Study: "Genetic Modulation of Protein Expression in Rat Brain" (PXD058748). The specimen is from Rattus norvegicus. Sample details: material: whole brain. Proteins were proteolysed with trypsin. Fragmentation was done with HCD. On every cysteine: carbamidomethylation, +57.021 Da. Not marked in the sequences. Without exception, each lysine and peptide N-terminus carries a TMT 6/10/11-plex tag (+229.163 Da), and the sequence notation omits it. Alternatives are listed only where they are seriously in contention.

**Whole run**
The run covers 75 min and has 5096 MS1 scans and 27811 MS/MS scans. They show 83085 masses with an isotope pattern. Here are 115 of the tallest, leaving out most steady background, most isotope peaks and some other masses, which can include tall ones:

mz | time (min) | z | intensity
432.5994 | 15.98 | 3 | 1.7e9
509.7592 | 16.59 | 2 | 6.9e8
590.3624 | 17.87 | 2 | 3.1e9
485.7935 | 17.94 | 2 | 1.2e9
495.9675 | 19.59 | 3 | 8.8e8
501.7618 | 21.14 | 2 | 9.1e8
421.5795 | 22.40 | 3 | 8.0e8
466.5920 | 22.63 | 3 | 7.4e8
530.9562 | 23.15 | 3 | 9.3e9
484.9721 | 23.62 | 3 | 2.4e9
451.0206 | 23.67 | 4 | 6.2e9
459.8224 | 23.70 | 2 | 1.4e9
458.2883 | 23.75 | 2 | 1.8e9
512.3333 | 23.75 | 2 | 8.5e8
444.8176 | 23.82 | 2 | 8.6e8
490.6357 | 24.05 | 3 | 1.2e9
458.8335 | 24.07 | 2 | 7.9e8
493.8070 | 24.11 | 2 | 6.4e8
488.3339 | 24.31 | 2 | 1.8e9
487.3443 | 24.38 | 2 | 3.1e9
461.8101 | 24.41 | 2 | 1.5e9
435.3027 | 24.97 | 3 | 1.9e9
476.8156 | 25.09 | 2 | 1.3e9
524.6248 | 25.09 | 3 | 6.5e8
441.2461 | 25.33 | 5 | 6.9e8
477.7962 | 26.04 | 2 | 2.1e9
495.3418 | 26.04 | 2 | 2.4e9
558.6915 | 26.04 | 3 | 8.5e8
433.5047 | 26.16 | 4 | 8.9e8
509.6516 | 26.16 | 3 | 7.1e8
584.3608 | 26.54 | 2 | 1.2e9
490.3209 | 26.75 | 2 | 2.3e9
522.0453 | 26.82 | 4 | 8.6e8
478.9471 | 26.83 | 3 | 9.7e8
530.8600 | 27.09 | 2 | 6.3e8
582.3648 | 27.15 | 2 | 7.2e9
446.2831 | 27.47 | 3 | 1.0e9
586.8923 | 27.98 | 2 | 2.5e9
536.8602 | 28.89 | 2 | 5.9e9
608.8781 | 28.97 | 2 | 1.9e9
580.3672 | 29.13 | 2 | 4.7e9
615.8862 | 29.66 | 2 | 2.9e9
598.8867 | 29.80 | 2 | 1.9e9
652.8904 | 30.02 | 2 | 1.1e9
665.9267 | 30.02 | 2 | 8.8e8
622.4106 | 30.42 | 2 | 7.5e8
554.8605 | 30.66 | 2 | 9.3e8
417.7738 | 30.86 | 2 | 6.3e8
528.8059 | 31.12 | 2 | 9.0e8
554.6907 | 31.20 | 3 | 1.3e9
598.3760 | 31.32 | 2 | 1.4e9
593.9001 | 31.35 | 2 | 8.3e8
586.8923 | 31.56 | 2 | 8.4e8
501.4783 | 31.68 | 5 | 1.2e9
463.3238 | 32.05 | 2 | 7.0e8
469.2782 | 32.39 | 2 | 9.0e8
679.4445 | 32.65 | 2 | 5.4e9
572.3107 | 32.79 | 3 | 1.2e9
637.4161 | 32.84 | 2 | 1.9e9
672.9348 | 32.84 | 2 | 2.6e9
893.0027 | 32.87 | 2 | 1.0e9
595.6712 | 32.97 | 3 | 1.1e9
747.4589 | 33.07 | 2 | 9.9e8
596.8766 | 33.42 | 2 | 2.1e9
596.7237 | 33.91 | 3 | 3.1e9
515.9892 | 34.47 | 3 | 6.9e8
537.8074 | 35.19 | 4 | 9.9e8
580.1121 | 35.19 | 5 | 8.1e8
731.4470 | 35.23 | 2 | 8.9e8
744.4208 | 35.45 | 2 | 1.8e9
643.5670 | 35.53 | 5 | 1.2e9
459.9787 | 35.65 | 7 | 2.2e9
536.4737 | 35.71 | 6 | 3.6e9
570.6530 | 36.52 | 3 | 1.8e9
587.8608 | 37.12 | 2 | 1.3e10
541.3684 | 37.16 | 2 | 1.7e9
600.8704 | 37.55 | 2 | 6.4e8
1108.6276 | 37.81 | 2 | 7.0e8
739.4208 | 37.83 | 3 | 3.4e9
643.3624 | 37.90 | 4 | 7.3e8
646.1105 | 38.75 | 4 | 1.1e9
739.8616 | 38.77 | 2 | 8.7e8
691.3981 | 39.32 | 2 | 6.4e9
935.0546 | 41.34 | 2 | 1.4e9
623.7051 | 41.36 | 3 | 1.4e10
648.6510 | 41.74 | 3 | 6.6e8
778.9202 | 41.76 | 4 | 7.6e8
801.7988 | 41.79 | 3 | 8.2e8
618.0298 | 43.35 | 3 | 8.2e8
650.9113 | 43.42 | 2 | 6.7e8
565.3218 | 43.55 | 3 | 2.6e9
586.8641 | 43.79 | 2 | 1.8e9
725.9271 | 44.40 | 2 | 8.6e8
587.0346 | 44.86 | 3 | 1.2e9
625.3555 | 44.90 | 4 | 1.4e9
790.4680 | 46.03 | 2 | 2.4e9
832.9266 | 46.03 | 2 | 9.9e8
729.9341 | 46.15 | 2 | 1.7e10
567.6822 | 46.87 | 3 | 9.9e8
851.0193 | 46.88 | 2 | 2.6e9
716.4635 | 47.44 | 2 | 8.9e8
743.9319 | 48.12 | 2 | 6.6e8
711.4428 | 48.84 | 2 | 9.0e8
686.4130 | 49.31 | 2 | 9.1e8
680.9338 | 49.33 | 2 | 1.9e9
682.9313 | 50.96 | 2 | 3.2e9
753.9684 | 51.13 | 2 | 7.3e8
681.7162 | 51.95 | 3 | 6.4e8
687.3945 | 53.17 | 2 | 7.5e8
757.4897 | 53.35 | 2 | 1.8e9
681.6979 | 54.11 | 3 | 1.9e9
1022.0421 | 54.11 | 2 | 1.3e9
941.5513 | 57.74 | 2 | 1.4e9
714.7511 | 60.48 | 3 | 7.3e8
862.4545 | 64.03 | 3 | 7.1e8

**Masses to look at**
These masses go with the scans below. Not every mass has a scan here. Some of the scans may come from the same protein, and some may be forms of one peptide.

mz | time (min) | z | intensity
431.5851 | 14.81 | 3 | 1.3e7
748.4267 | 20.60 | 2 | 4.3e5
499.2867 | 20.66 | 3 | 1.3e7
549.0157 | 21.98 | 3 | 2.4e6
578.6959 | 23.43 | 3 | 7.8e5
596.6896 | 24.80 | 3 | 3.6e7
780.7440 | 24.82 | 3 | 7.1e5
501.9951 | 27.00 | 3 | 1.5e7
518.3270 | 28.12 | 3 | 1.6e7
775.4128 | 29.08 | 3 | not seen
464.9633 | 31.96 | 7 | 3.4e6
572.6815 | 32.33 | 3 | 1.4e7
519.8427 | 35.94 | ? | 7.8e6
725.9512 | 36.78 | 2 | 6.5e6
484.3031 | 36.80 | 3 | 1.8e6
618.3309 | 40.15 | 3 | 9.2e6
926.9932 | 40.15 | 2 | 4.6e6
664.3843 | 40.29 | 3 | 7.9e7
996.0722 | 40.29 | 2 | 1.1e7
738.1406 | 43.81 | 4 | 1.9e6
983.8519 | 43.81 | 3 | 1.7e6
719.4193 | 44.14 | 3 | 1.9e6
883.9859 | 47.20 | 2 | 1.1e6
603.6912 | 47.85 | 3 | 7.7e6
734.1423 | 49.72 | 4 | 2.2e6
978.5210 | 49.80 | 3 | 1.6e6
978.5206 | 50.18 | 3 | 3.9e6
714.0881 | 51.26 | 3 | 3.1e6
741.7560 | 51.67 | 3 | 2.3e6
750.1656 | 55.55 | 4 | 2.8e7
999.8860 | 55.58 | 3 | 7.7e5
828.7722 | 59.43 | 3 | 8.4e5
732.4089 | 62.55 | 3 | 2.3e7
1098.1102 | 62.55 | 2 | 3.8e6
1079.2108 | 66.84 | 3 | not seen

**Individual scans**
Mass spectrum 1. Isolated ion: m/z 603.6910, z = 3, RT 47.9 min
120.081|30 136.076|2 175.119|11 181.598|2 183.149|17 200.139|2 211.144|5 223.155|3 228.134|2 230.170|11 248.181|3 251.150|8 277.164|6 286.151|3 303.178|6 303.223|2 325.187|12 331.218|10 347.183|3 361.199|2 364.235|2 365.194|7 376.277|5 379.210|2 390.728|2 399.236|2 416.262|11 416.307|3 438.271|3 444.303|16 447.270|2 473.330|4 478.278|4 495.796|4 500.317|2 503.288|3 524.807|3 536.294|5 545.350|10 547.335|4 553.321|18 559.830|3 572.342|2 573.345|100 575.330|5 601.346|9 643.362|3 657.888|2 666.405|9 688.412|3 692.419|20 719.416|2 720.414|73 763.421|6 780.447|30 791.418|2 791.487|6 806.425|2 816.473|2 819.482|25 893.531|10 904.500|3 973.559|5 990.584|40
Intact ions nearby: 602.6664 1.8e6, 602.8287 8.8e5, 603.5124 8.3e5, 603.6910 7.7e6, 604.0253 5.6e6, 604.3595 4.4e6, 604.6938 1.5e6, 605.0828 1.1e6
Peak labels: y1 +R at 175.119; y2 +Q at 303.178; y3 +L at 416.262; y4 +H at 553.321; y4++ at 277.164; y5 +L at 666.405; y6 +N at 780.447; y6++ at 390.728; y7 +I at 893.531; y7++ at 447.270; y8 +P at 990.584; y8++ at 495.796; b1 +T at 331.218; b2 +L at 444.303; b3 +E at 573.345; b4 +F at 720.414; b5 +V at 819.482; y2-NH3 at 286.151; y3-NH3 at 399.236; y4-NH3 at 536.294; y6-NH3 at 763.421; y8-NH3 at 973.559; a1 at 303.223; a2 at 416.307; a3 at 545.350; a4 at 692.419; a5 at 791.487; internal PI-CO at 183.149; internal IN-CO at 200.139; internal PI at 211.144; internal LH-CO at 223.155; internal IN at 228.134; internal LH at 251.150; internal PIN at 325.187; internal LHL at 364.235; internal NLH at 365.194; internal HLQ at 379.210; internal PINL at 438.271; internal INLH at 478.278; internal PINLH at 575.330; internal PINLHL at 688.412; immonium F at 120.081; intact tag at 230.170
Call: TLEFVPINLHLQR (confidence 99%)
Protein: Type II inositol 3,4-bisphosphate 4-phosphatase (Inpp4b, Q9QWG5)

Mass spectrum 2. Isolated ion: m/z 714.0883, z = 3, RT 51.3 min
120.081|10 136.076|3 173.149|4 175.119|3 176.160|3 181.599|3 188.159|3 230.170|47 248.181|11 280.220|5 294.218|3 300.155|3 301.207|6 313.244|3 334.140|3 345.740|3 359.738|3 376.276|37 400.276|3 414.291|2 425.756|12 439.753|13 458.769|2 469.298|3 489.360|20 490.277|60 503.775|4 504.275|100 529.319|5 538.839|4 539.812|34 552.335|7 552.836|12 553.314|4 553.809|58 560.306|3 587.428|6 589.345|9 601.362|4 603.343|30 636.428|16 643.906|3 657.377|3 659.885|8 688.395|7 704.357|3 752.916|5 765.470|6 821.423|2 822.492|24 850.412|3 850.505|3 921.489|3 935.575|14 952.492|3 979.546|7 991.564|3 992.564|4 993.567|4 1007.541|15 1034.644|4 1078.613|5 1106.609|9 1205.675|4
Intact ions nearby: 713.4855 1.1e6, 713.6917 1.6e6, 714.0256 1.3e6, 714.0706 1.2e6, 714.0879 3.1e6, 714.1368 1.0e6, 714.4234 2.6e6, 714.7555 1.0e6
Peak labels: y1 +K at 376.276; y2 +L at 489.360; y3 +F at 636.428; y4 +E at 765.470; y5 +G at 822.492; y6 +L at 935.575; y7 +V at 1034.644; b1 +K at 587.428; b1++ at 294.218; b2++ +M at 359.738; b3++ +C at 439.753; b4 +E at 1007.541; b4++ at 504.275; b5 +V at 1106.609; b5++ at 553.809; b6 +V at 1205.675; b6++ at 603.343; b7++ +L at 659.885; b8++ +G at 688.395; b9++ +E at 752.916; a3 at 850.505; a4 at 979.546; a5 at 1078.613; internal LGE at 300.155; internal GEF at 334.140; immonium F at 120.081; intact tag at 230.170
Call: KMCEVVLGEFLK (confidence 99%)
Protein: Protein VAC14 homolog (Vac14, Q80W92)

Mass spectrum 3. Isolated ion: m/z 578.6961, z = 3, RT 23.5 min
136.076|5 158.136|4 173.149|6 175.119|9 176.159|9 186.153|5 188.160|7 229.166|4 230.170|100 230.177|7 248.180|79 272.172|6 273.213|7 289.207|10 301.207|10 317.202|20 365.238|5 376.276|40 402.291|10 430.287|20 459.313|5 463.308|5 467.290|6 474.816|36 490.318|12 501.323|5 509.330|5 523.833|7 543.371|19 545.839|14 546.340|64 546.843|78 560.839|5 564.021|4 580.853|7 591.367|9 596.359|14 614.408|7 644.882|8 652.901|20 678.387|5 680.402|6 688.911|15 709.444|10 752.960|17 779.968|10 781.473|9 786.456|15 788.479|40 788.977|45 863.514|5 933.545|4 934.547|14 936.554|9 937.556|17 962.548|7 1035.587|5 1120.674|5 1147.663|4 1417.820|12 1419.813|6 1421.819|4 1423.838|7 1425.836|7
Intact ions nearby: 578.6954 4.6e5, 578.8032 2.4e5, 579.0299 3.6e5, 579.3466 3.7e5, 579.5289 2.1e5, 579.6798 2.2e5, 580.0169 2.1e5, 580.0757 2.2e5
Peak labels: y1 +K at 376.276; y2 +N at 490.318; y3 +T at 591.367; y4++ +K at 474.816; y6 +GD at 1120.674; y6++ at 560.839; y7++ +A at 596.359; y8++ +L at 652.901; y9++ +I at 709.444; b1 +S at 317.202; b2 +I at 430.287; b3 +L at 543.371; b4 +A at 614.408; b6 +GD at 786.456; a1 at 289.207; a2 at 402.291; intact tag at 230.170
Call: SILAGDKTNK (confidence 99%)
Protein: Serine/threonine-protein kinase PAK 1 (Pak1, P35465)

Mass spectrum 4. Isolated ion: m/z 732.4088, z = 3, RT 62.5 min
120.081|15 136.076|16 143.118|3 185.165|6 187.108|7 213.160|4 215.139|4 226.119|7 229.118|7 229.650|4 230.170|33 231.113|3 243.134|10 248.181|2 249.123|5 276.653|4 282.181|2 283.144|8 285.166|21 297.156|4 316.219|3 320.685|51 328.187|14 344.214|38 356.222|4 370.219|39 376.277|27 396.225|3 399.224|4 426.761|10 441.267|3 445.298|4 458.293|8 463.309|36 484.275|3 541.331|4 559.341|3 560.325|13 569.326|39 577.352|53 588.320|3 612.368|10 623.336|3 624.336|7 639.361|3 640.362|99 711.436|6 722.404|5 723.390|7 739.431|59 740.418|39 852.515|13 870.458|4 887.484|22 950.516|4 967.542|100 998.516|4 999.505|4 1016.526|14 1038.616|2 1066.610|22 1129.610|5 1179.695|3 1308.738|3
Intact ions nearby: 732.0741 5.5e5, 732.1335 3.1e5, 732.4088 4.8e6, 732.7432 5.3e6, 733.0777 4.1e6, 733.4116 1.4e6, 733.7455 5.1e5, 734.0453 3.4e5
Peak labels: y1 +K at 376.277; y2 +S at 463.309; y3 +N at 577.352; y4 +Y at 740.418; y5 +F at 887.484; y6 +E at 1016.526; y7 +L at 1129.610; b1 +N at 344.214; b2 +P at 441.267; b3 +Q at 569.326; b4 +A at 640.362; b5 +V at 739.431; b6 +L at 852.515; b7 +D at 967.542; b8 +V at 1066.610; b9 +L at 1179.695; b10 +E at 1308.738; y2-H2O at 445.298; y3-H2O at 559.341; y3-NH3 at 560.325; y4-NH3 at 723.390; y5-NH3 at 870.458; y6-H2O at 998.516; y6-NH3 at 999.505; b4-NH3 at 623.336; b5-NH3 at 722.404; b7-NH3 at 950.516; a1 at 316.219; a3 at 541.331; a4 at 612.368; a5 at 711.436; a8 at 1038.616; internal VL-CO at 185.165; internal VL at 213.160; internal LE-CO at 215.139; internal PQ at 226.119; internal LD at 229.118; internal LE at 243.134; internal PQA at 297.156; internal VLD at 328.187; internal PQAV at 396.225; internal AVLD at 399.224; internal PQAVLD at 624.336; immonium F at 120.081; immonium Y at 136.076; intact tag at 230.170
Call: NPQAVLDVLEFYNSK (confidence 99%)
Protein: Serine/threonine-protein kinase PAK 1 (Pak1, P35465)

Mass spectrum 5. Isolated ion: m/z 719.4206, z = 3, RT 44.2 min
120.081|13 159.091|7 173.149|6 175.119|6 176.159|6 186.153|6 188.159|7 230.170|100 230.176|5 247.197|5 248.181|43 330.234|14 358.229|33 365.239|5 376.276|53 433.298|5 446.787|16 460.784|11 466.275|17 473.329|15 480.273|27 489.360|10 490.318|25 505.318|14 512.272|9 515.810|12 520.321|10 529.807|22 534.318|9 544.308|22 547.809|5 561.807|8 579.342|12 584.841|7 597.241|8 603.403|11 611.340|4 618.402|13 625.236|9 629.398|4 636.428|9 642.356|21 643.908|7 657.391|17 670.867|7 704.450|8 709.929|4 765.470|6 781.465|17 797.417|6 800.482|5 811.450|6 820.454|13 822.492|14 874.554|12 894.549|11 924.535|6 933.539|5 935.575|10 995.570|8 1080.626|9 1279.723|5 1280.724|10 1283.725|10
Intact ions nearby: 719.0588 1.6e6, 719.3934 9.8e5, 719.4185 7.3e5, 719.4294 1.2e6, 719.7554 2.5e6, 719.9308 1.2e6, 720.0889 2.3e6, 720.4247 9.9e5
Compared with scan 2, the neutral mass is about 16.00 Da heavier. Recurring here: scan 2's y1, y2, y3, y4, y5 and y6. Shifted by that mass, divided by the ion's charge: that scan's b4++ to 512.272, b5++ to 561.807, b6++ to 611.340.
Peak labels: y1 +K at 376.276; y2 +L at 489.360; y3 +F at 636.428; y4 +E at 765.470; y5 +G at 822.492; y6 +L at 935.575; b4++ at 512.272; b5++ +V at 561.807; b6++ +V at 611.340; immonium F at 120.081; intact tag at 230.170
Call: KM(ox)CEVVLGEFLK (confidence 99%)
Protein: Protein VAC14 homolog (Vac14, Q80W92)
Likely co-fragmented peptide: QWLYLEK/2 at m/z 719.43, with y2 at 505.318; b2 at 544.308; y3 at 618.402; b3 at 657.391; y4 at 781.465; b4 at 820.454; y5 at 894.549; b5 at 933.539; y6 at 1080.626

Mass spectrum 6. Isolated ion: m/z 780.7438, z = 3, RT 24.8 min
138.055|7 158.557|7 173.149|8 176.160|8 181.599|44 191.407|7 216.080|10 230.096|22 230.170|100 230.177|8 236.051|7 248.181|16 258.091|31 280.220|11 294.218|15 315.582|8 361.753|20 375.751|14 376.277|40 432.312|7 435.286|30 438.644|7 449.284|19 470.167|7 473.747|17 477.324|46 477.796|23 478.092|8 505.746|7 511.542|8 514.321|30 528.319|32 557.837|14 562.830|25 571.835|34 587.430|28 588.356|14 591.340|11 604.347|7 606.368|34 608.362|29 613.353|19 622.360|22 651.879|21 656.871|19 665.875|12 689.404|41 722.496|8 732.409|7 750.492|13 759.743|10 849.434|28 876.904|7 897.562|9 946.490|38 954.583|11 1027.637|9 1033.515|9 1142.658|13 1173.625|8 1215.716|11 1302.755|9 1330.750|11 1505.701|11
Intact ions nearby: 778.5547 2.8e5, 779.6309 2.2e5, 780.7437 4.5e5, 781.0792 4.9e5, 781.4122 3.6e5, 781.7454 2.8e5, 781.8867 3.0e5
Peak labels: y1 +K at 376.277; y2 +T at 477.324; y3 +E at 606.368; y6++ +PCM(ox) at 505.746; b1 +K at 587.430; b1++ at 294.218; b2 +Y at 750.492; b2++ at 375.751; b3 +F at 897.562; b3++ at 449.284; b4 +G at 954.583; b4++ at 477.796; b5++ +T at 528.319; b6 +S at 1142.658; b6++ at 571.835; b7++ +T at 622.360; b8 +S at 1330.750; b8++ at 665.875; y3-H2O at 588.356; y4-CH4SO at 689.404; y5-CH4SO at 849.434; y6-CH4SO at 946.490; y6-CH4SO++ at 473.747; y7-CH4SO at 1033.515; b6-H2O++ at 562.830; b7-H2O++ at 613.353; b8-H2O++ at 656.871; a2 at 722.496; a8 at 1302.755; internal PC-CO at 230.096; internal PC at 258.091; intact tag at 230.170
Call: KYFGTSTSPCM(ox)ETK (confidence 99%)
Protein: Zinc transporter ZIP12 (Slc39a12, A0ABK0LAK9)

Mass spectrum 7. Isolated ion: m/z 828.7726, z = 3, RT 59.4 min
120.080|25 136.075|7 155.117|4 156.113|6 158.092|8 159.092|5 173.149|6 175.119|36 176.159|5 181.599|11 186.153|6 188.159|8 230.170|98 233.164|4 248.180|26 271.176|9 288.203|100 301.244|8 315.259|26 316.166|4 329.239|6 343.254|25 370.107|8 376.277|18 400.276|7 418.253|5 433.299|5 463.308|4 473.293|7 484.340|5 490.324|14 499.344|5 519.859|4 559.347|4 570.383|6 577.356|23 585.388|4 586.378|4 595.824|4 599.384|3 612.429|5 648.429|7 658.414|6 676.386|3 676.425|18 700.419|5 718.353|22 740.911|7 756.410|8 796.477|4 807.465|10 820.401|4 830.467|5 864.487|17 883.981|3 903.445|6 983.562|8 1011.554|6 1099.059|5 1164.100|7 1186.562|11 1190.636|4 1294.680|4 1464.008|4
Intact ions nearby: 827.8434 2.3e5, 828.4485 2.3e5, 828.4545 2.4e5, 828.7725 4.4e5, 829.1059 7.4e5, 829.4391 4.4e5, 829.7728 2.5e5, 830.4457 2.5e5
Peak labels: y1 +R at 175.119; y2 +I at 288.203; y5 +WED at 718.353; y7 +KD at 1190.636; y7++ at 595.824; b1 +I at 343.254; b2 +F at 490.324; b3 +S at 577.356; b4 +V at 676.425; b5 +M at 807.465; b6 +G at 864.487; b7 +F at 1011.554; b10 +PAD at 1294.680; b12++ +KD at 883.981; b15++ +WED at 1099.059; y1-NH3 at 158.092; y2-NH3 at 271.176; b3-H2O at 559.347; b4-H2O at 658.414; a1 at 315.259; a4 at 648.429; a7 at 983.562; internal FPA at 316.166; internal DK at 473.293; internal PADKD at 756.410; immonium F at 120.080; immonium W at 159.092; intact tag at 230.170
Call: IFSVMGFPADKDWEDIR (confidence 99%)
Protein: cyclin-dependent kinase (Cdk19, D3ZDM6)

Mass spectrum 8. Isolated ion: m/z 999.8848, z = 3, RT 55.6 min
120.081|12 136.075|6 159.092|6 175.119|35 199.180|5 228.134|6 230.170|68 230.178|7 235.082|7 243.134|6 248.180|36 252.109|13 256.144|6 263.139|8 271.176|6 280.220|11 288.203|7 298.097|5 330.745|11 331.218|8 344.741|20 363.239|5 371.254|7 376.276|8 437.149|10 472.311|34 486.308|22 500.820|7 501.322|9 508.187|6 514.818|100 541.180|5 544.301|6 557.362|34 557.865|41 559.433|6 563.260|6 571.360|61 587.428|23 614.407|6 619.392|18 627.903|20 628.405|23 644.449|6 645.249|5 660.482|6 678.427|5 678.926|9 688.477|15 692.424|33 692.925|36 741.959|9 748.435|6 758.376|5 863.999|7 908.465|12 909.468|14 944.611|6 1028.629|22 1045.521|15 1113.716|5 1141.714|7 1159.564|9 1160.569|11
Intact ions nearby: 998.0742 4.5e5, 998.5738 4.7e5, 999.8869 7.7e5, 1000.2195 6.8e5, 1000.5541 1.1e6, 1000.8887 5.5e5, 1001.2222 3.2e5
Peak labels: y1 +R at 175.119; y2 +L at 288.203; y5 +FAL at 619.392; y6 +E at 748.435; y7 +C at 908.465; y8 +H at 1045.521; y9 +N at 1159.564; y12++ +ENL at 758.376; b1 +K at 587.428; b2 +T at 688.477; b2++ at 344.741; b4++ +PW at 486.308; b5 +G at 1028.629; b5++ at 514.818; b6 +I at 1141.714; b6++ at 571.360; b7++ +I at 627.903; b8++ +E at 692.424; b9++ +V at 741.959; y2-NH3 at 271.176; a1 at 559.433; a2 at 660.482; a6 at 1113.716; internal NL at 228.134; internal IE at 243.134; internal NH at 252.109; internal HC at 298.097; internal CEF at 437.149; internal CEFA at 508.187; internal NHCE at 541.180; immonium F at 120.081; immonium W at 159.092; intact tag at 230.170; b7++ M+1 at 628.405; b8++ M+1 at 692.925; y9 M+1 at 1160.569
Call: KTPWGIIEVENLNHCEFALLR (confidence 99%)
Protein: Neuronal-specific septin-3 (Septin3, Q9WU34)

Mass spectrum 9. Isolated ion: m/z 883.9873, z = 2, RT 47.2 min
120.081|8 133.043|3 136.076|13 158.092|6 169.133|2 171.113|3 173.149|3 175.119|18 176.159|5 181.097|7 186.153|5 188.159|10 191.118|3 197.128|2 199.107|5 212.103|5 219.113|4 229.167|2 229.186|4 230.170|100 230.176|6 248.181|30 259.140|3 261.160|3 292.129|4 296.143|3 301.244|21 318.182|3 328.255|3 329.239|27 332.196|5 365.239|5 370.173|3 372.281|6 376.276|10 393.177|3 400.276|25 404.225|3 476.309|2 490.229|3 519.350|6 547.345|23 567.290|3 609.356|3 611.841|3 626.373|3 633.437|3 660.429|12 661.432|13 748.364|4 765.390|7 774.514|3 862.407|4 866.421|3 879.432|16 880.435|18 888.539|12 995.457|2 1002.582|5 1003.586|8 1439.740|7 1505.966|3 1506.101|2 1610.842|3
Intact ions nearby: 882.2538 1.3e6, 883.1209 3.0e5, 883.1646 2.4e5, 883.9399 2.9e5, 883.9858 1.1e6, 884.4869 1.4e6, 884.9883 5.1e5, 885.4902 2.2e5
Peak labels: y1 +R at 175.119; y3 +QT at 404.225; y4 +Y at 567.290; y6 +PT at 765.390; y7 +N at 879.432; b1 +V at 329.239; b2 +A at 400.276; b3 +F at 547.345; b4 +L at 660.429; b6 +LD at 888.539; b7 +N at 1002.582; y1-NH3 at 158.092; y2-NH3 at 259.140; y6-NH3 at 748.364; y7-NH3 at 862.407; a1 at 301.244; a2 at 372.281; a3 at 519.350; internal PT-CO at 171.113; internal PT-H2O at 181.097; internal AF-CO at 191.118; internal PT at 199.107; internal NP at 212.103; internal AF at 219.113; internal FL at 261.160; internal YQ at 292.129; internal AFL at 332.196; internal TYQ at 393.177; internal PTYQ at 490.229; immonium F at 120.081; immonium Y at 136.076; intact tag at 230.170
Call: VAFLLDNPTYQTR (confidence 99%)
Protein: Intraflagellar transport protein 70B (Ift70b, B2RYD6)

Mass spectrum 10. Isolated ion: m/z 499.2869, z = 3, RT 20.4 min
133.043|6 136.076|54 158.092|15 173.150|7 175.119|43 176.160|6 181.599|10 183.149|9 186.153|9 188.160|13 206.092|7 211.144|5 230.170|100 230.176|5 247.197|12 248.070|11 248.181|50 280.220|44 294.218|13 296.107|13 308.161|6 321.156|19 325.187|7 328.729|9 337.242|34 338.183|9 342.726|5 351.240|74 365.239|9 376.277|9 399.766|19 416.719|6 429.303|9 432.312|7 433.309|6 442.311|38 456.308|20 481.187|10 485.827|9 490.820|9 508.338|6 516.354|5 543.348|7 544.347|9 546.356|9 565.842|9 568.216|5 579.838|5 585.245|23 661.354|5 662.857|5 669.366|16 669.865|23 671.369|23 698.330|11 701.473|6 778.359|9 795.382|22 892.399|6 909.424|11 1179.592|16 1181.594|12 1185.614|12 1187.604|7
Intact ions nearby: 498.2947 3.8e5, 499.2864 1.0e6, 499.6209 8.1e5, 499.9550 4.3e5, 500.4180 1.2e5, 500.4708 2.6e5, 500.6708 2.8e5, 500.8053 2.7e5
Peak labels: y1 +R at 175.119; y2 +Y at 338.183; y4 +SC at 585.245; y5 +L at 698.330; y6 +P at 795.382; y7 +N at 909.424; b1++ +K at 294.218; b2 +N at 701.473; b2++ at 351.240; b3++ +P at 399.766; b4++ +L at 456.308; b6++ +SC at 579.838; y1-NH3 at 158.092; y2-NH3 at 321.156; y3-NH3 at 481.187; y4-NH3 at 568.216; y6-NH3 at 778.359; y7-NH3 at 892.399; b2-NH3++ at 342.726; b5-H2O++ at 490.820; internal NPL at 325.187; immonium C(cam) at 133.043; immonium Y at 136.076; intact tag at 230.170
Call: KNPLSCYR (confidence 99%)
Protein: Afamin (Afm, P36953)

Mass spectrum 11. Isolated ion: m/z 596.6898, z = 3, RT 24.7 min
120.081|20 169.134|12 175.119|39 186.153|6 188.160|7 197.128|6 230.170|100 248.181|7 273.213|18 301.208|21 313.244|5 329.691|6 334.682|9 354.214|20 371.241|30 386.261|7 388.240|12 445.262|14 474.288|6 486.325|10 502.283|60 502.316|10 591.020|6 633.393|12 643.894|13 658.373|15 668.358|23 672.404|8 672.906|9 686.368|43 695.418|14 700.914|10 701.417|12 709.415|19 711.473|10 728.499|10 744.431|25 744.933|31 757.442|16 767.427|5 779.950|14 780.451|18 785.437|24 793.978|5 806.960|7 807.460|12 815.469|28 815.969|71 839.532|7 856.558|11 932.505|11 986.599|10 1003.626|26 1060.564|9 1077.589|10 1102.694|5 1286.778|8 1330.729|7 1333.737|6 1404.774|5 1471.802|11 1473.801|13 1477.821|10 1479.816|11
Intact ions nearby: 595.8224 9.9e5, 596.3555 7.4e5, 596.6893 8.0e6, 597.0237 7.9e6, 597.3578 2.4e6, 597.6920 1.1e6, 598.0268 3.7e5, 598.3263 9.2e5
Peak labels: y1 +R at 175.119; y3 +PV at 371.241; y4 +K at 728.499; y5 +Q at 856.558; y6 +F at 1003.626; y6++ at 502.316; y7 +V at 1102.694; y9 +PS at 1286.778; y9++ at 643.894; y10++ +G at 672.404; y11++ +G at 700.914; y12++ +S at 744.431; b1 +A at 301.208; b2 +S at 388.240; b3 +G at 445.262; b4 +G at 502.283; b6 +PS at 686.368; b7 +V at 785.437; b8 +F at 932.505; b9 +Q at 1060.564; b10++ +K at 709.415; y3-NH3 at 354.214; y4-NH3 at 711.473; y5-NH3 at 839.532; y6-NH3 at 986.599; b6-H2O at 668.358; b7-H2O at 767.427; a1 at 273.213; a4 at 474.288; a6 at 658.373; a7 at 757.442; p-NH3+++ at 591.020; internal PV-CO at 169.134; internal PV at 197.128; internal QK at 486.325; internal FQK at 633.393; immonium F at 120.081; intact tag at 230.170; y10++ M+1 at 672.906; y11++ M+1 at 701.417; y12++ M+1 at 744.933
Call: ASGGPSVFQKPVR (confidence 99%)
Protein: Serine/threonine-protein kinase BRSK1 (Brsk1, B2DD29)

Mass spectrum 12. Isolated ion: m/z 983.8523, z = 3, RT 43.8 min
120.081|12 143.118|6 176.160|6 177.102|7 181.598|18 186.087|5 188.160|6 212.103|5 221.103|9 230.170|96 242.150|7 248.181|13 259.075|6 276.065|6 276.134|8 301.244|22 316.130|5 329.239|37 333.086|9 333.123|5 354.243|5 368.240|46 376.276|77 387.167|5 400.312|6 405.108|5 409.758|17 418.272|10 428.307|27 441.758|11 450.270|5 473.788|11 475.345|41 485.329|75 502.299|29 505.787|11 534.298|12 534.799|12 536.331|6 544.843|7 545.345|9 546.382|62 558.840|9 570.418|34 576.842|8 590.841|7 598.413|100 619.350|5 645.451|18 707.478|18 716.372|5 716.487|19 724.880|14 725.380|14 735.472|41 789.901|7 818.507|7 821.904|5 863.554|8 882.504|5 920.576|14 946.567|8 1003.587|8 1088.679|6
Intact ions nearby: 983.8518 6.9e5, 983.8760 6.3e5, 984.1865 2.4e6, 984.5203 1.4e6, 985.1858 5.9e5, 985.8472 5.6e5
Peak labels: y1 +K at 376.276; y2 +V at 475.345; y3 +A at 546.382; y4 +V at 645.451; y5 +A at 716.487; y6 +F at 863.554; y7 +G at 920.576; b1 +V at 329.239; b2 +V at 428.307; b3 +G at 485.329; b4 +I at 598.413; b5 +H at 735.472; b5++ at 368.240; b6 +M(ox) at 882.504; b6++ at 441.758; b7++ +Q at 505.787; b8++ +G at 534.298; b9++ +I at 590.841; b10++ +G at 619.350; b6-CH4SO at 818.507; b7-CH4SO at 946.567; b8-CH4SO at 1003.587; a1 at 301.244; a2 at 400.312; a4 at 570.418; a5 at 707.478; internal QG at 186.087; internal LQ at 242.150; internal CD at 276.065; internal GFA at 276.134; internal GCD at 333.086; internal M(ox)QG at 333.123; internal CDE at 405.108; immonium F at 120.081; intact tag at 230.170; b8++ M+1 at 534.799
Call: VVGIHM(ox)QGIGCDEM(ox)LQGFAVAVK (confidence 99%)
Protein: Glutathione reductase (Gsr, P70619)

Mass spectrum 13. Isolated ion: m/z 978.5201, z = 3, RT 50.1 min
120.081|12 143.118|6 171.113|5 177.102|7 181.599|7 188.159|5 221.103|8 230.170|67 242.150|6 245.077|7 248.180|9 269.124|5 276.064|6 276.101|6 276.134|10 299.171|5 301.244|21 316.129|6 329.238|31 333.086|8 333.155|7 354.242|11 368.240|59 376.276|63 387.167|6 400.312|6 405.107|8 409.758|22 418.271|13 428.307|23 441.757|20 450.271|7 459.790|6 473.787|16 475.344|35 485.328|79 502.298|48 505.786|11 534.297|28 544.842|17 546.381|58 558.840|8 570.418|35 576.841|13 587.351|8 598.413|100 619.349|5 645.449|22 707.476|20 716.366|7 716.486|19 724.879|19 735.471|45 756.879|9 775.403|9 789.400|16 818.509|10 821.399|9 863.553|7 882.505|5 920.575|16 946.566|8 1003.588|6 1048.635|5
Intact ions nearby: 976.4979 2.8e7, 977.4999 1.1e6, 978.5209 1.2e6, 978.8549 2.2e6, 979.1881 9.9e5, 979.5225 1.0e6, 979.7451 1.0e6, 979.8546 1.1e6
Against scan 12, the neutral mass is about 16.00 Da lighter. Recurring here: that scan's b10++, y1, y2, y3, y4, y5, y6 and y7.
Peak labels: y1 +K at 376.276; y2 +V at 475.344; y3 +A at 546.381; y4 +V at 645.449; y5 +A at 716.486; y6 +F at 863.553; y7 +G at 920.575; y8 +Q at 1048.635; b1 +V at 329.238; b2 +V at 428.307; b3 +G at 485.328; b4 +I at 598.413; b5 +H at 735.471; b5++ at 368.240; b6 +M(ox) at 882.505; b6++ at 441.757; b7++ +Q at 505.786; b8++ +G at 534.297; b10++ +IG at 619.349; b12++ +CD at 756.879; b13++ +E at 821.399; b6-CH4SO at 818.509; b7-CH4SO at 946.566; b8-CH4SO at 1003.588; a1 at 301.244; a2 at 400.312; a4 at 570.418; a5 at 707.476; internal GI-CO at 143.118; internal GI at 171.113; internal LQ at 242.150; internal DE at 245.077; internal CD at 276.064; internal M(ox)Q at 276.101; internal GFA at 276.134; internal QGI at 299.171; internal GCD at 333.086; internal QGF at 333.155; internal CDE at 405.107; immonium F at 120.081; intact tag at 230.170
Call: VVGIHM(ox)QGIGCDEMLQGFAVAVK (confidence 99%)
Protein: Glutathione reductase (Gsr, P70619)

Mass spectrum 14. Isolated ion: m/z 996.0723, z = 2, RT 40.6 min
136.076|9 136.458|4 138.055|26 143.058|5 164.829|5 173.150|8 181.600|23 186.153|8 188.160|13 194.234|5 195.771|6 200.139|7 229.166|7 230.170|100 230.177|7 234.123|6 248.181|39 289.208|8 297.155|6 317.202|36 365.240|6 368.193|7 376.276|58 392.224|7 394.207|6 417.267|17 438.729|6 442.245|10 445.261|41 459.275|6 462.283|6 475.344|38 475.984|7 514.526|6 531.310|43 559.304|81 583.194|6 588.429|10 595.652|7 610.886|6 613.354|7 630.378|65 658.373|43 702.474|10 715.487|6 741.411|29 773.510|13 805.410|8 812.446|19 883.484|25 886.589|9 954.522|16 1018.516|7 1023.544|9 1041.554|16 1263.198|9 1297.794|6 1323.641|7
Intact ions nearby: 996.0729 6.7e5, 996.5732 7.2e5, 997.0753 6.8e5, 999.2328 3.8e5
Peak labels: y1 +K at 376.276; y2 +V at 475.344; y3 +I at 588.429; y4 +N at 702.474; y5 +A at 773.510; y6 +I at 886.589; b1 +S at 317.202; b2 +Q at 445.261; b3 +N at 559.304; b4 +V at 658.373; b5 +M(ox) at 805.410; b8 +AAA at 1018.516; b5-CH4SO at 741.411; b6-CH4SO at 812.446; b7-CH4SO at 883.484; b8-CH4SO at 954.522; b9-CH4SO at 1041.554; a1 at 289.208; a2 at 417.267; a3 at 531.310; a4 at 630.378; intact tag at 230.170
Call: SQNVM(ox)AAASIANIVK (confidence 99%)
Protein: T-complex protein 1 subunit alpha (Tcp1, P28480)

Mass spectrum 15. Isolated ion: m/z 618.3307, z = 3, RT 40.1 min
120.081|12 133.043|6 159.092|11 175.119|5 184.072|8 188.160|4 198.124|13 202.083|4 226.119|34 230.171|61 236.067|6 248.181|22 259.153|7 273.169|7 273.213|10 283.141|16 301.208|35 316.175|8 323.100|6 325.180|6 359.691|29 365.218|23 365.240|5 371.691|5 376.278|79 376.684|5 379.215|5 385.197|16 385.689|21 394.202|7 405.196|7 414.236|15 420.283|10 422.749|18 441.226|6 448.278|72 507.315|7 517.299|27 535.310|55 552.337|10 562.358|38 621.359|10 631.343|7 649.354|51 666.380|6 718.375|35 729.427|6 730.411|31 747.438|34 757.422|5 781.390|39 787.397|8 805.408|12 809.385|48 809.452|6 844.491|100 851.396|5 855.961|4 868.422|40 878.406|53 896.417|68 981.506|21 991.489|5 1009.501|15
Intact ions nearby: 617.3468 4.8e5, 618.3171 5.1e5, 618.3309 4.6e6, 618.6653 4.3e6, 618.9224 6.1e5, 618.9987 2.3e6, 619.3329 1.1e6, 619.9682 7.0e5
Peak labels: y1 +K at 376.278; y2 +W at 562.358; y4 +QG at 747.438; y5 +P at 844.491; y5++ at 422.749; b1 +A at 301.208; b2 +F at 448.278; b3 +S at 535.310; b4 +N at 649.354; b5 +C at 809.385; b6 +S at 896.417; b7 +L at 1009.501; y2-NH3++ at 273.169; y4-H2O at 729.427; y4-NH3 at 730.411; y5-NH3++ at 414.236; b3-H2O at 517.299; b4-H2O at 631.343; b6-H2O at 878.406; b7-H2O at 991.489; a1 at 273.213; a2 at 420.283; a3 at 507.315; a4 at 621.359; a5 at 781.390; a6 at 868.422; a7 at 981.506; internal SN-H2O at 184.072; internal PQ-CO at 198.124; internal SN at 202.083; internal PQ at 226.119; internal PQG at 283.141; immonium F at 120.081; immonium C(cam) at 133.043; immonium W at 159.092; intact tag at 230.171
Call: AFSNCSLPQGWK (confidence 99%)
Protein: Aspartate beta-hydroxylase domain-containing protein 2 (Asphd2, Q5HZW3)

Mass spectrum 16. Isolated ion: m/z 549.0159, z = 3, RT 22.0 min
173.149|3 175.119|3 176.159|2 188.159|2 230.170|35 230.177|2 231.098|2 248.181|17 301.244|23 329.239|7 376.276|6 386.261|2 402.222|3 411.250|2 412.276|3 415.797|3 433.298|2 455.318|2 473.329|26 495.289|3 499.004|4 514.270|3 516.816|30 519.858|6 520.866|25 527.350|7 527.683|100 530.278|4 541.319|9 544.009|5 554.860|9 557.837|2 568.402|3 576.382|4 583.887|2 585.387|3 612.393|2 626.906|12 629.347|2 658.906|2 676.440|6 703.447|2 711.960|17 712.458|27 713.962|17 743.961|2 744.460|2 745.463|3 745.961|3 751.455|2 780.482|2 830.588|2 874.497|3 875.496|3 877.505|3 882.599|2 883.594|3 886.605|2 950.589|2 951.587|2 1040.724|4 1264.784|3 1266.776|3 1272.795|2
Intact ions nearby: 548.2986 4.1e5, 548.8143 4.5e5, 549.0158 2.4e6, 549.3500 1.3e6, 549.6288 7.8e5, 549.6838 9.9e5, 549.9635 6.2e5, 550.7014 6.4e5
Peak labels: y1 +K at 376.276; y2 +P at 473.329; y3 +K at 830.588; y3++ at 415.797; y5 +PI at 1040.724; y5++ at 520.866; y6++ +E at 585.387; y7++ +M(ox) at 658.906; b1 +V at 329.239; y2-H2O at 455.318; y6-H2O++ at 576.382; y7-CH4SO++ at 626.906; b2-CH4SO at 412.276; b3-CH4SO at 541.319; b5-CH4SO at 751.455; a1 at 301.244; p-CH4SO+++ at 527.683; internal PIK at 568.402; intact tag at 230.170
Call: VM(ox)EPIKPK (confidence 99%)
Protein: RCG60860 (Ado, A6JKV8)

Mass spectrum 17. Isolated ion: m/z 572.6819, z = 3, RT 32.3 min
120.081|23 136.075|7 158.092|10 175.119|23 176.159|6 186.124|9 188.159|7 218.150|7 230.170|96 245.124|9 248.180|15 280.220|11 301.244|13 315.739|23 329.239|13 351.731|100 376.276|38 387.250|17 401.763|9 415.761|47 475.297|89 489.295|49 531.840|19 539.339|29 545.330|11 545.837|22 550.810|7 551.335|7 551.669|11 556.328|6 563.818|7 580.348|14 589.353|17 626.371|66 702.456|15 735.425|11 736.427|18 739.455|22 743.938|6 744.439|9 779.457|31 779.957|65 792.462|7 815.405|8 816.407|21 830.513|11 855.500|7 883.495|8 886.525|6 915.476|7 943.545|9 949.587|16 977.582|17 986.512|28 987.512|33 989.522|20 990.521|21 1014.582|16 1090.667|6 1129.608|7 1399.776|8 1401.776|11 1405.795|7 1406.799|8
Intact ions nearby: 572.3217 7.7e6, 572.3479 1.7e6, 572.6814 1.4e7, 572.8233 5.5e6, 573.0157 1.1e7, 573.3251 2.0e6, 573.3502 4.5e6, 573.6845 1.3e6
Peak labels: y1 +K at 376.276; y2 +Y at 539.339; y3 +S at 626.371; y4 +L at 739.455; y5 +F at 886.525; y6 +G at 943.545; y7 +A at 1014.582; y8 +D at 1129.608; b2 +KD at 702.456; b2++ at 351.731; b3++ +A at 387.250; b4 +G at 830.513; b4++ at 415.761; b5 +F at 977.582; b5++ at 489.295; b6 +L at 1090.667; b6++ at 545.837; b7++ +S at 589.353; b7-H2O++ at 580.348; a5 at 949.587; immonium F at 120.081; immonium Y at 136.075; intact tag at 230.170
Call: KDAGFLSYK (confidence 99%)
Protein: Contactin associated protein 2 (Cntnap2, A0A8I6GH02)

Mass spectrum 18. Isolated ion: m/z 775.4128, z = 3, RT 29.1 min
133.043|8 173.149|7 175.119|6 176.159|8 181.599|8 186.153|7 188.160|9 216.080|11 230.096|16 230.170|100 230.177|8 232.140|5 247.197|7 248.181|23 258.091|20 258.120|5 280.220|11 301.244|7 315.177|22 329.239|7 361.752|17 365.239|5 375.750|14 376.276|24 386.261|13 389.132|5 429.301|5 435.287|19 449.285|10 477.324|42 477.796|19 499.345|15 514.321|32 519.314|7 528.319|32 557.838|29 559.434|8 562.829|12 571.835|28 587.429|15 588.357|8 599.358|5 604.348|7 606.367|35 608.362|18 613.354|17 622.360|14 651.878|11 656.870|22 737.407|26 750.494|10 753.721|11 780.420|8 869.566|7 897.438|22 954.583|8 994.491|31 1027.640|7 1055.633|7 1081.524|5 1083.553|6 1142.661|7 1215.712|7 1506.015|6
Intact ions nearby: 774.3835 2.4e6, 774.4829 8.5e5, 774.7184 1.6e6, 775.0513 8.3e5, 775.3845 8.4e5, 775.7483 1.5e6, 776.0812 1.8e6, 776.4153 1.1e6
Relative to scan 6, this peptide measures about 15.99 Da lighter. The peaks in common include that scan's b4++, b5++, b6, b6++, b7++, y1, y2 and y3.
Peak labels: y1 +K at 376.276; y2 +T at 477.324; y3 +E at 606.367; y4 +M at 737.407; y5 +C at 897.438; y6 +P at 994.491; y7 +S at 1081.524; b1 +K at 587.429; b2 +Y at 750.494; b2++ at 375.750; b3++ +F at 449.285; b4 +G at 954.583; b4++ at 477.796; b5 +T at 1055.633; b5++ at 528.319; b6 +S at 1142.661; b6++ at 571.835; b7++ +T at 622.360; y3-H2O at 588.357; b5-H2O++ at 519.314; b6-H2O++ at 562.829; b7-H2O++ at 613.354; b8-H2O++ at 656.870; a1 at 559.434; a3 at 869.566; a5 at 1027.640; internal PC-CO at 230.096; internal PC at 258.091; internal PCM at 389.132; immonium C(cam) at 133.043; intact tag at 230.170
Call: KYFGTSTSPCMETK (confidence 99%)
Protein: Zinc transporter ZIP12 (Slc39a12, A0ABK0LAK9)

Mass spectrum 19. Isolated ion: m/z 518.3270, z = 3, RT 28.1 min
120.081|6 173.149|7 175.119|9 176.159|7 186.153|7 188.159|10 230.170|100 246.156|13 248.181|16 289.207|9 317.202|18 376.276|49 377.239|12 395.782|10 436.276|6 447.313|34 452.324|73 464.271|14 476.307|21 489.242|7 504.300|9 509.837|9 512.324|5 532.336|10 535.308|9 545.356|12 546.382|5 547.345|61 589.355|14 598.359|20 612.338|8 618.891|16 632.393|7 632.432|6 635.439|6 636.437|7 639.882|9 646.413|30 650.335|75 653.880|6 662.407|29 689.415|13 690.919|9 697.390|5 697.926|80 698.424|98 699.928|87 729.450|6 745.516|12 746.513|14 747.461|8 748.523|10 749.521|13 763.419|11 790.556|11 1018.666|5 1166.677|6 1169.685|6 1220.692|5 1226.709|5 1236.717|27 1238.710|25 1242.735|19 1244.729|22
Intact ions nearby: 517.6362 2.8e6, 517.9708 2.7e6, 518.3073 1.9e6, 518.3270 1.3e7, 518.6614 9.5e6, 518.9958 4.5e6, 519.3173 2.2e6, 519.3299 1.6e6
Peak labels: y1 +K at 376.276; y3 +GK at 790.556; y3++ at 395.782; y4++ +I at 452.324; y5 +D at 1018.666; y5++ at 509.837; y6++ +A at 545.356; y7++ +F at 618.891; b1 +S at 317.202; b2 +F at 464.271; b3 +A at 535.308; b4 +D at 650.335; b5 +I at 763.419; b7++ +GK at 589.355; a1 at 289.207; a2 at 436.276; p-H2O+++ at 512.324; immonium F at 120.081; intact tag at 230.170
Call: SFADIGKK (confidence 99%)
Protein: Sodium-driven chloride bicarbonate exchanger (Slc4a10, Q80ZA5) (or a close relative)

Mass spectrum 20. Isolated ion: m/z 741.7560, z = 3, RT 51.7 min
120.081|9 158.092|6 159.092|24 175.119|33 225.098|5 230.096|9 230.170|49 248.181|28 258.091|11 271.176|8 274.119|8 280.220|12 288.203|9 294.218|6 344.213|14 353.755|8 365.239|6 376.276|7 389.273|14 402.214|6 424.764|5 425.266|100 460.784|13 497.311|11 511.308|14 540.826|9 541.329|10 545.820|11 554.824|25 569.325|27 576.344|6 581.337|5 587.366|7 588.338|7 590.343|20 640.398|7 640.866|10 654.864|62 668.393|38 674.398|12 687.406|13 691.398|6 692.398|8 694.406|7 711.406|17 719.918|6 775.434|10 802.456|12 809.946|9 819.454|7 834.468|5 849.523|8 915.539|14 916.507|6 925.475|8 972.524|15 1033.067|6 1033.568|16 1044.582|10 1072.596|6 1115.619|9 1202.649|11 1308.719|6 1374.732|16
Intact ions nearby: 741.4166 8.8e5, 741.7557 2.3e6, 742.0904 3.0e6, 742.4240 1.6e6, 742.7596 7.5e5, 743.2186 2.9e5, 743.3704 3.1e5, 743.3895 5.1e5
Peak labels: y1 +R at 175.119; y2 +L at 288.203; y4 +WI at 587.366; y5 +S at 674.398; y6 +Q at 802.456; y7 +L at 915.539; y8 +E at 1044.582; y9 +A at 1115.619; y10 +S at 1202.649; y12 +AT at 1374.732; b1++ +K at 294.218; b3 +FD at 849.523; b3++ at 425.266; b4++ +A at 460.784; b5++ +T at 511.308; b6++ +S at 554.824; b7++ +A at 590.343; b8 +E at 1308.719; b8++ at 654.864; b9++ +L at 711.406; b10++ +Q at 775.434; y1-NH3 at 158.092; y2-NH3 at 271.176; b6-H2O++ at 545.820; b7-H2O++ at 581.337; b11-H2O++ at 809.946; internal SW at 274.119; immonium F at 120.081; immonium W at 159.092; intact tag at 230.170
Call: KFDATSAELQSWILR (confidence 99%)
Protein: Utrophin (Utrn, G3V7L1)
Likely co-fragmented peptide: NPQVPCILVGPGTGIAPFR/3 at m/z 741.42, with b3 at 569.325; b4 at 668.393; b6 at 925.475; y10 at 972.524

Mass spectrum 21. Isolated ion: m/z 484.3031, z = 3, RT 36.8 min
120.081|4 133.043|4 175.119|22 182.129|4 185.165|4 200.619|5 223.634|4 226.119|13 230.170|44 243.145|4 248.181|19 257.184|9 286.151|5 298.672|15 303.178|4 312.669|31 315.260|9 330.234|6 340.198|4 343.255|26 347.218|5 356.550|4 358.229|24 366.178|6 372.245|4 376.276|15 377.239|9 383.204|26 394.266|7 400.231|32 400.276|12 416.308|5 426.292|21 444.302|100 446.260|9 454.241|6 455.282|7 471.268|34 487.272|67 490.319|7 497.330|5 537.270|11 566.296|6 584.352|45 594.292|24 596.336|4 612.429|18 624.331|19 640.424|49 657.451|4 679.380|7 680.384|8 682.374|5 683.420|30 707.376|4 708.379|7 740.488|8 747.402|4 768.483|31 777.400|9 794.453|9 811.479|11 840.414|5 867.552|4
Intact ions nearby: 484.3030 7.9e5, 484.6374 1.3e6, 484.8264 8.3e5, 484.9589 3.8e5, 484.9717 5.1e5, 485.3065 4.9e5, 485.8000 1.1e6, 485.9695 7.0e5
Peak labels: y1 +R at 175.119; y2 +Q at 303.178; y3 +P at 400.231; y3++ at 200.619; y4 +A at 471.268; y5 +L at 584.352; y6 +V at 683.420; y7 +Q at 811.479; b1 +L at 343.255; b2 +T at 444.302; b4 +PV at 640.424; b5 +Q at 768.483; b6 +V at 867.552; y2-NH3 at 286.151; y3-NH3 at 383.204; y4-NH3 at 454.241; y7-NH3 at 794.453; b2-H2O at 426.292; a1 at 315.260; a2 at 416.308; a4 at 612.429; a5 at 740.488; internal PQ at 226.119; intact tag at 230.170
Call: LTPVQVLAPQR (confidence 99%)
Protein: Leucine-rich repeat LGI family, member 4 (Lgi4, F7FDT1)

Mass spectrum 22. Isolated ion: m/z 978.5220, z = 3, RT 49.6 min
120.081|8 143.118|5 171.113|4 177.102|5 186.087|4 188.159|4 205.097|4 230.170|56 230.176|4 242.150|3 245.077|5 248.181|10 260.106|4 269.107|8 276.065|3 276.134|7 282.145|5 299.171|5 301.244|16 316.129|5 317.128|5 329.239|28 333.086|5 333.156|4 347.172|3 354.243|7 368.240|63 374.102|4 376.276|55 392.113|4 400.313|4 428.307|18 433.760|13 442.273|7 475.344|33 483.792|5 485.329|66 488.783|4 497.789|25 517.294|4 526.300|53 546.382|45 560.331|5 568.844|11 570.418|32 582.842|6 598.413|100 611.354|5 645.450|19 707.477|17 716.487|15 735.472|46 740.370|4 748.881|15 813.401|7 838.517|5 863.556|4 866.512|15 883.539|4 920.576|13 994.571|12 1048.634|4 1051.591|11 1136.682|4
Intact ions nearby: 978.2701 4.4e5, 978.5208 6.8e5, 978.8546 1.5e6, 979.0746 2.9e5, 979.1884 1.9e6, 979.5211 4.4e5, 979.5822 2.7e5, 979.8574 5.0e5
Same precursor as scan 13. A modification may sit on another residue here, which would move the fragments between the two sites. The peaks in common include that scan's y1, y2, y3, y4, y5, y6, y7 and y8.
Peak labels: y1 +K at 376.276; y2 +V at 475.344; y3 +A at 546.382; y4 +V at 645.450; y5 +A at 716.487; y6 +F at 863.556; y7 +G at 920.576; y8 +Q at 1048.634; b1 +V at 329.239; b2 +V at 428.307; b3 +G at 485.329; b4 +I at 598.413; b5 +H at 735.472; b5++ at 368.240; b6 +M at 866.512; b6++ at 433.760; b7 +Q at 994.571; b7++ at 497.789; b8 +G at 1051.591; b8++ at 526.300; b9++ +I at 582.842; b10++ +G at 611.354; b12++ +CD at 748.881; b13++ +E at 813.401; b7-H2O++ at 488.783; b8-H2O++ at 517.294; b12-NH3++ at 740.370; a1 at 301.244; a2 at 400.313; a4 at 570.418; a5 at 707.477; a6 at 838.517; internal GI-CO at 143.118; internal GI at 171.113; internal GF-CO at 177.102; internal QG at 186.087; internal GF at 205.097; internal LQ at 242.150; internal DE at 245.077; internal MQ at 260.106; internal HM at 269.107; internal CD at 276.065; internal GFA at 276.134; internal QGI at 299.171; internal MQG at 317.128; internal GCD at 333.086; internal QGF at 333.156; internal DEM(ox)-H2O at 374.102; internal DEM(ox) at 392.113; immonium F at 120.081; intact tag at 230.170
Call: VVGIHMQGIGCDEM(ox)LQGFAVAVK (confidence 99%)
Protein: Glutathione reductase (Gsr, P70619)

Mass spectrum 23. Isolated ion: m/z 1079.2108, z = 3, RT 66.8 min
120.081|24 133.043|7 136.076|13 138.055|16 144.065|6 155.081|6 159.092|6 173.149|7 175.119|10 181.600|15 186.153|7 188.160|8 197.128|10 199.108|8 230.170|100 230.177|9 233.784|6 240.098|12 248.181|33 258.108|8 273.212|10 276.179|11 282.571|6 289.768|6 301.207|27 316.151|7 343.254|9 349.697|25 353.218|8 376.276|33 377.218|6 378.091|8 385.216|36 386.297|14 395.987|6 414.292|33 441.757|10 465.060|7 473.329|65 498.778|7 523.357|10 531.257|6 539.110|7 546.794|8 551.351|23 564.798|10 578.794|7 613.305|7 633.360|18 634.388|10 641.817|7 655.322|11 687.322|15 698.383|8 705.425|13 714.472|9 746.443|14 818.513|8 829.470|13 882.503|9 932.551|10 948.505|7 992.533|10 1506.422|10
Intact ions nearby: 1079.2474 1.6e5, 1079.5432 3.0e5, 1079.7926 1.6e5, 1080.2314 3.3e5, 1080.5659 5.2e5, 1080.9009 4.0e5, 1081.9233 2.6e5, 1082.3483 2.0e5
Peak labels: y1 +K at 376.276; y2 +P at 473.329; y3 +C at 633.360; y4 +I at 746.443; y6 +SD at 948.505; b1 +A at 301.207; b2 +I at 414.292; b3 +H at 551.351; b3++ at 276.179; b4 +M(ox) at 698.383; b4++ at 349.697; b5++ +A at 385.216; b6 +L at 882.503; b6++ at 441.757; b7++ +N at 498.778; b8++ +C at 578.794; b10++ +CG at 687.322; b4-CH4SO at 634.388; b5-CH4SO at 705.425; b6-CH4SO at 818.513; b7-CH4SO at 932.551; a1 at 273.212; a2 at 386.297; a3 at 523.357; internal EQ-H2O at 240.098; internal EQ at 258.108; internal ISD at 316.151; internal CCG at 378.091; immonium F at 120.081; immonium C(cam) at 133.043; intact tag at 230.170
Call: AIHM(ox)ALNCCGIAGGVEQFISDICPK (confidence 99%)
Protein: CD9 antigen (Cd9, P40241)

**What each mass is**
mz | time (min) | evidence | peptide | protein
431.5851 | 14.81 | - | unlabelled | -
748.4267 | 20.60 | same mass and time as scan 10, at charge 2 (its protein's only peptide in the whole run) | KNPLSCYR | Afm (rests on one peptide)
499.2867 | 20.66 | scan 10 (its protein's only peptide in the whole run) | KNPLSCYR | Afm (rests on one peptide)
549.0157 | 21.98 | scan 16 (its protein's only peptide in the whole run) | VM(ox)EPIKPK | Ado (rests on one peptide)
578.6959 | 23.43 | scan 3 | SILAGDKTNK | Pak1
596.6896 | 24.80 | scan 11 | ASGGPSVFQKPVR | Brsk1
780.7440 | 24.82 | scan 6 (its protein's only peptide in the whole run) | KYFGTSTSPCM(ox)ETK | Slc39a12 (rests on one peptide)
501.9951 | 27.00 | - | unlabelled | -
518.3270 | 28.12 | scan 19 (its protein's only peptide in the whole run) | SFADIGKK | Slc4a10 (or a close relative) (rests on one peptide)
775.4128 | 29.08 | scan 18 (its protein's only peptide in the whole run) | KYFGTSTSPCMETK | Slc39a12 (rests on one peptide)
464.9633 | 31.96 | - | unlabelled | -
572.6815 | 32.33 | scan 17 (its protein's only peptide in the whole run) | KDAGFLSYK | Cntnap2 (rests on one peptide)
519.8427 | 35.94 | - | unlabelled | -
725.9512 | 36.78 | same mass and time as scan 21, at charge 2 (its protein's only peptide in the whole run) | LTPVQVLAPQR | Lgi4 (rests on one peptide)
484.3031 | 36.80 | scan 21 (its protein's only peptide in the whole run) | LTPVQVLAPQR | Lgi4 (rests on one peptide)
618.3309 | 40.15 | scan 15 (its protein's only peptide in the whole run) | AFSNCSLPQGWK | Asphd2 (rests on one peptide)
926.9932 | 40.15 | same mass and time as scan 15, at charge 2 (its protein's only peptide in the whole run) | AFSNCSLPQGWK | Asphd2 (rests on one peptide)
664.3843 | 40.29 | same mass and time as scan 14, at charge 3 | SQNVM(ox)AAASIANIVK | Tcp1
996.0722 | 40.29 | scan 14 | SQNVM(ox)AAASIANIVK | Tcp1
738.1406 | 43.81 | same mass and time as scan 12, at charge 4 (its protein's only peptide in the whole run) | VVGIHM(ox)QGIGCDEM(ox)LQGFAVAVK | Gsr (rests on one peptide)
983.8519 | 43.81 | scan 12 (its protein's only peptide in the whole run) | VVGIHM(ox)QGIGCDEM(ox)LQGFAVAVK | Gsr (rests on one peptide)
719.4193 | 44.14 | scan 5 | KM(ox)CEVVLGEFLK | Vac14
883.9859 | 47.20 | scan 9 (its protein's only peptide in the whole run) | VAFLLDNPTYQTR | Ift70b (rests on one peptide)
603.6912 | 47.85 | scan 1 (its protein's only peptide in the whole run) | TLEFVPINLHLQR | Inpp4b (rests on one peptide)
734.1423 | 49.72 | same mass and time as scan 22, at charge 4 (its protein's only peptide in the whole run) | VVGIHMQGIGCDEM(ox)LQGFAVAVK | Gsr (rests on one peptide)
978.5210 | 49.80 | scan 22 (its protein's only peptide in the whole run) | VVGIHMQGIGCDEM(ox)LQGFAVAVK | Gsr (rests on one peptide)
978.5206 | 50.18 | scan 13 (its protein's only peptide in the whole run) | VVGIHM(ox)QGIGCDEMLQGFAVAVK | Gsr (rests on one peptide)
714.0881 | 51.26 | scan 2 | KMCEVVLGEFLK | Vac14
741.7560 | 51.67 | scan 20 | KFDATSAELQSWILR | Utrn
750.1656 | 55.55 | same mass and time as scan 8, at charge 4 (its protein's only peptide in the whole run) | KTPWGIIEVENLNHCEFALLR | Septin3 (rests on one peptide)
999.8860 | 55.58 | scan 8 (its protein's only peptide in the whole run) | KTPWGIIEVENLNHCEFALLR | Septin3 (rests on one peptide)
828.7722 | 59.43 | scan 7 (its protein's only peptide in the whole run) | IFSVMGFPADKDWEDIR | Cdk19 (rests on one peptide)
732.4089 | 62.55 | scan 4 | NPQAVLDVLEFYNSK | Pak1
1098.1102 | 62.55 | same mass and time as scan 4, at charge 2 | NPQAVLDVLEFYNSK | Pak1
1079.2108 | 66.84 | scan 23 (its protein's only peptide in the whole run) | AIHM(ox)ALNCCGIAGGVEQFISDICPK | Cd9 (rests on one peptide)

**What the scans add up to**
- Scans 3 and 4: 2 peptides of Serine/threonine-protein kinase PAK 1 (Pak1, P35465). These scans cover residues 57-66 and 120-134 of its 544 residues.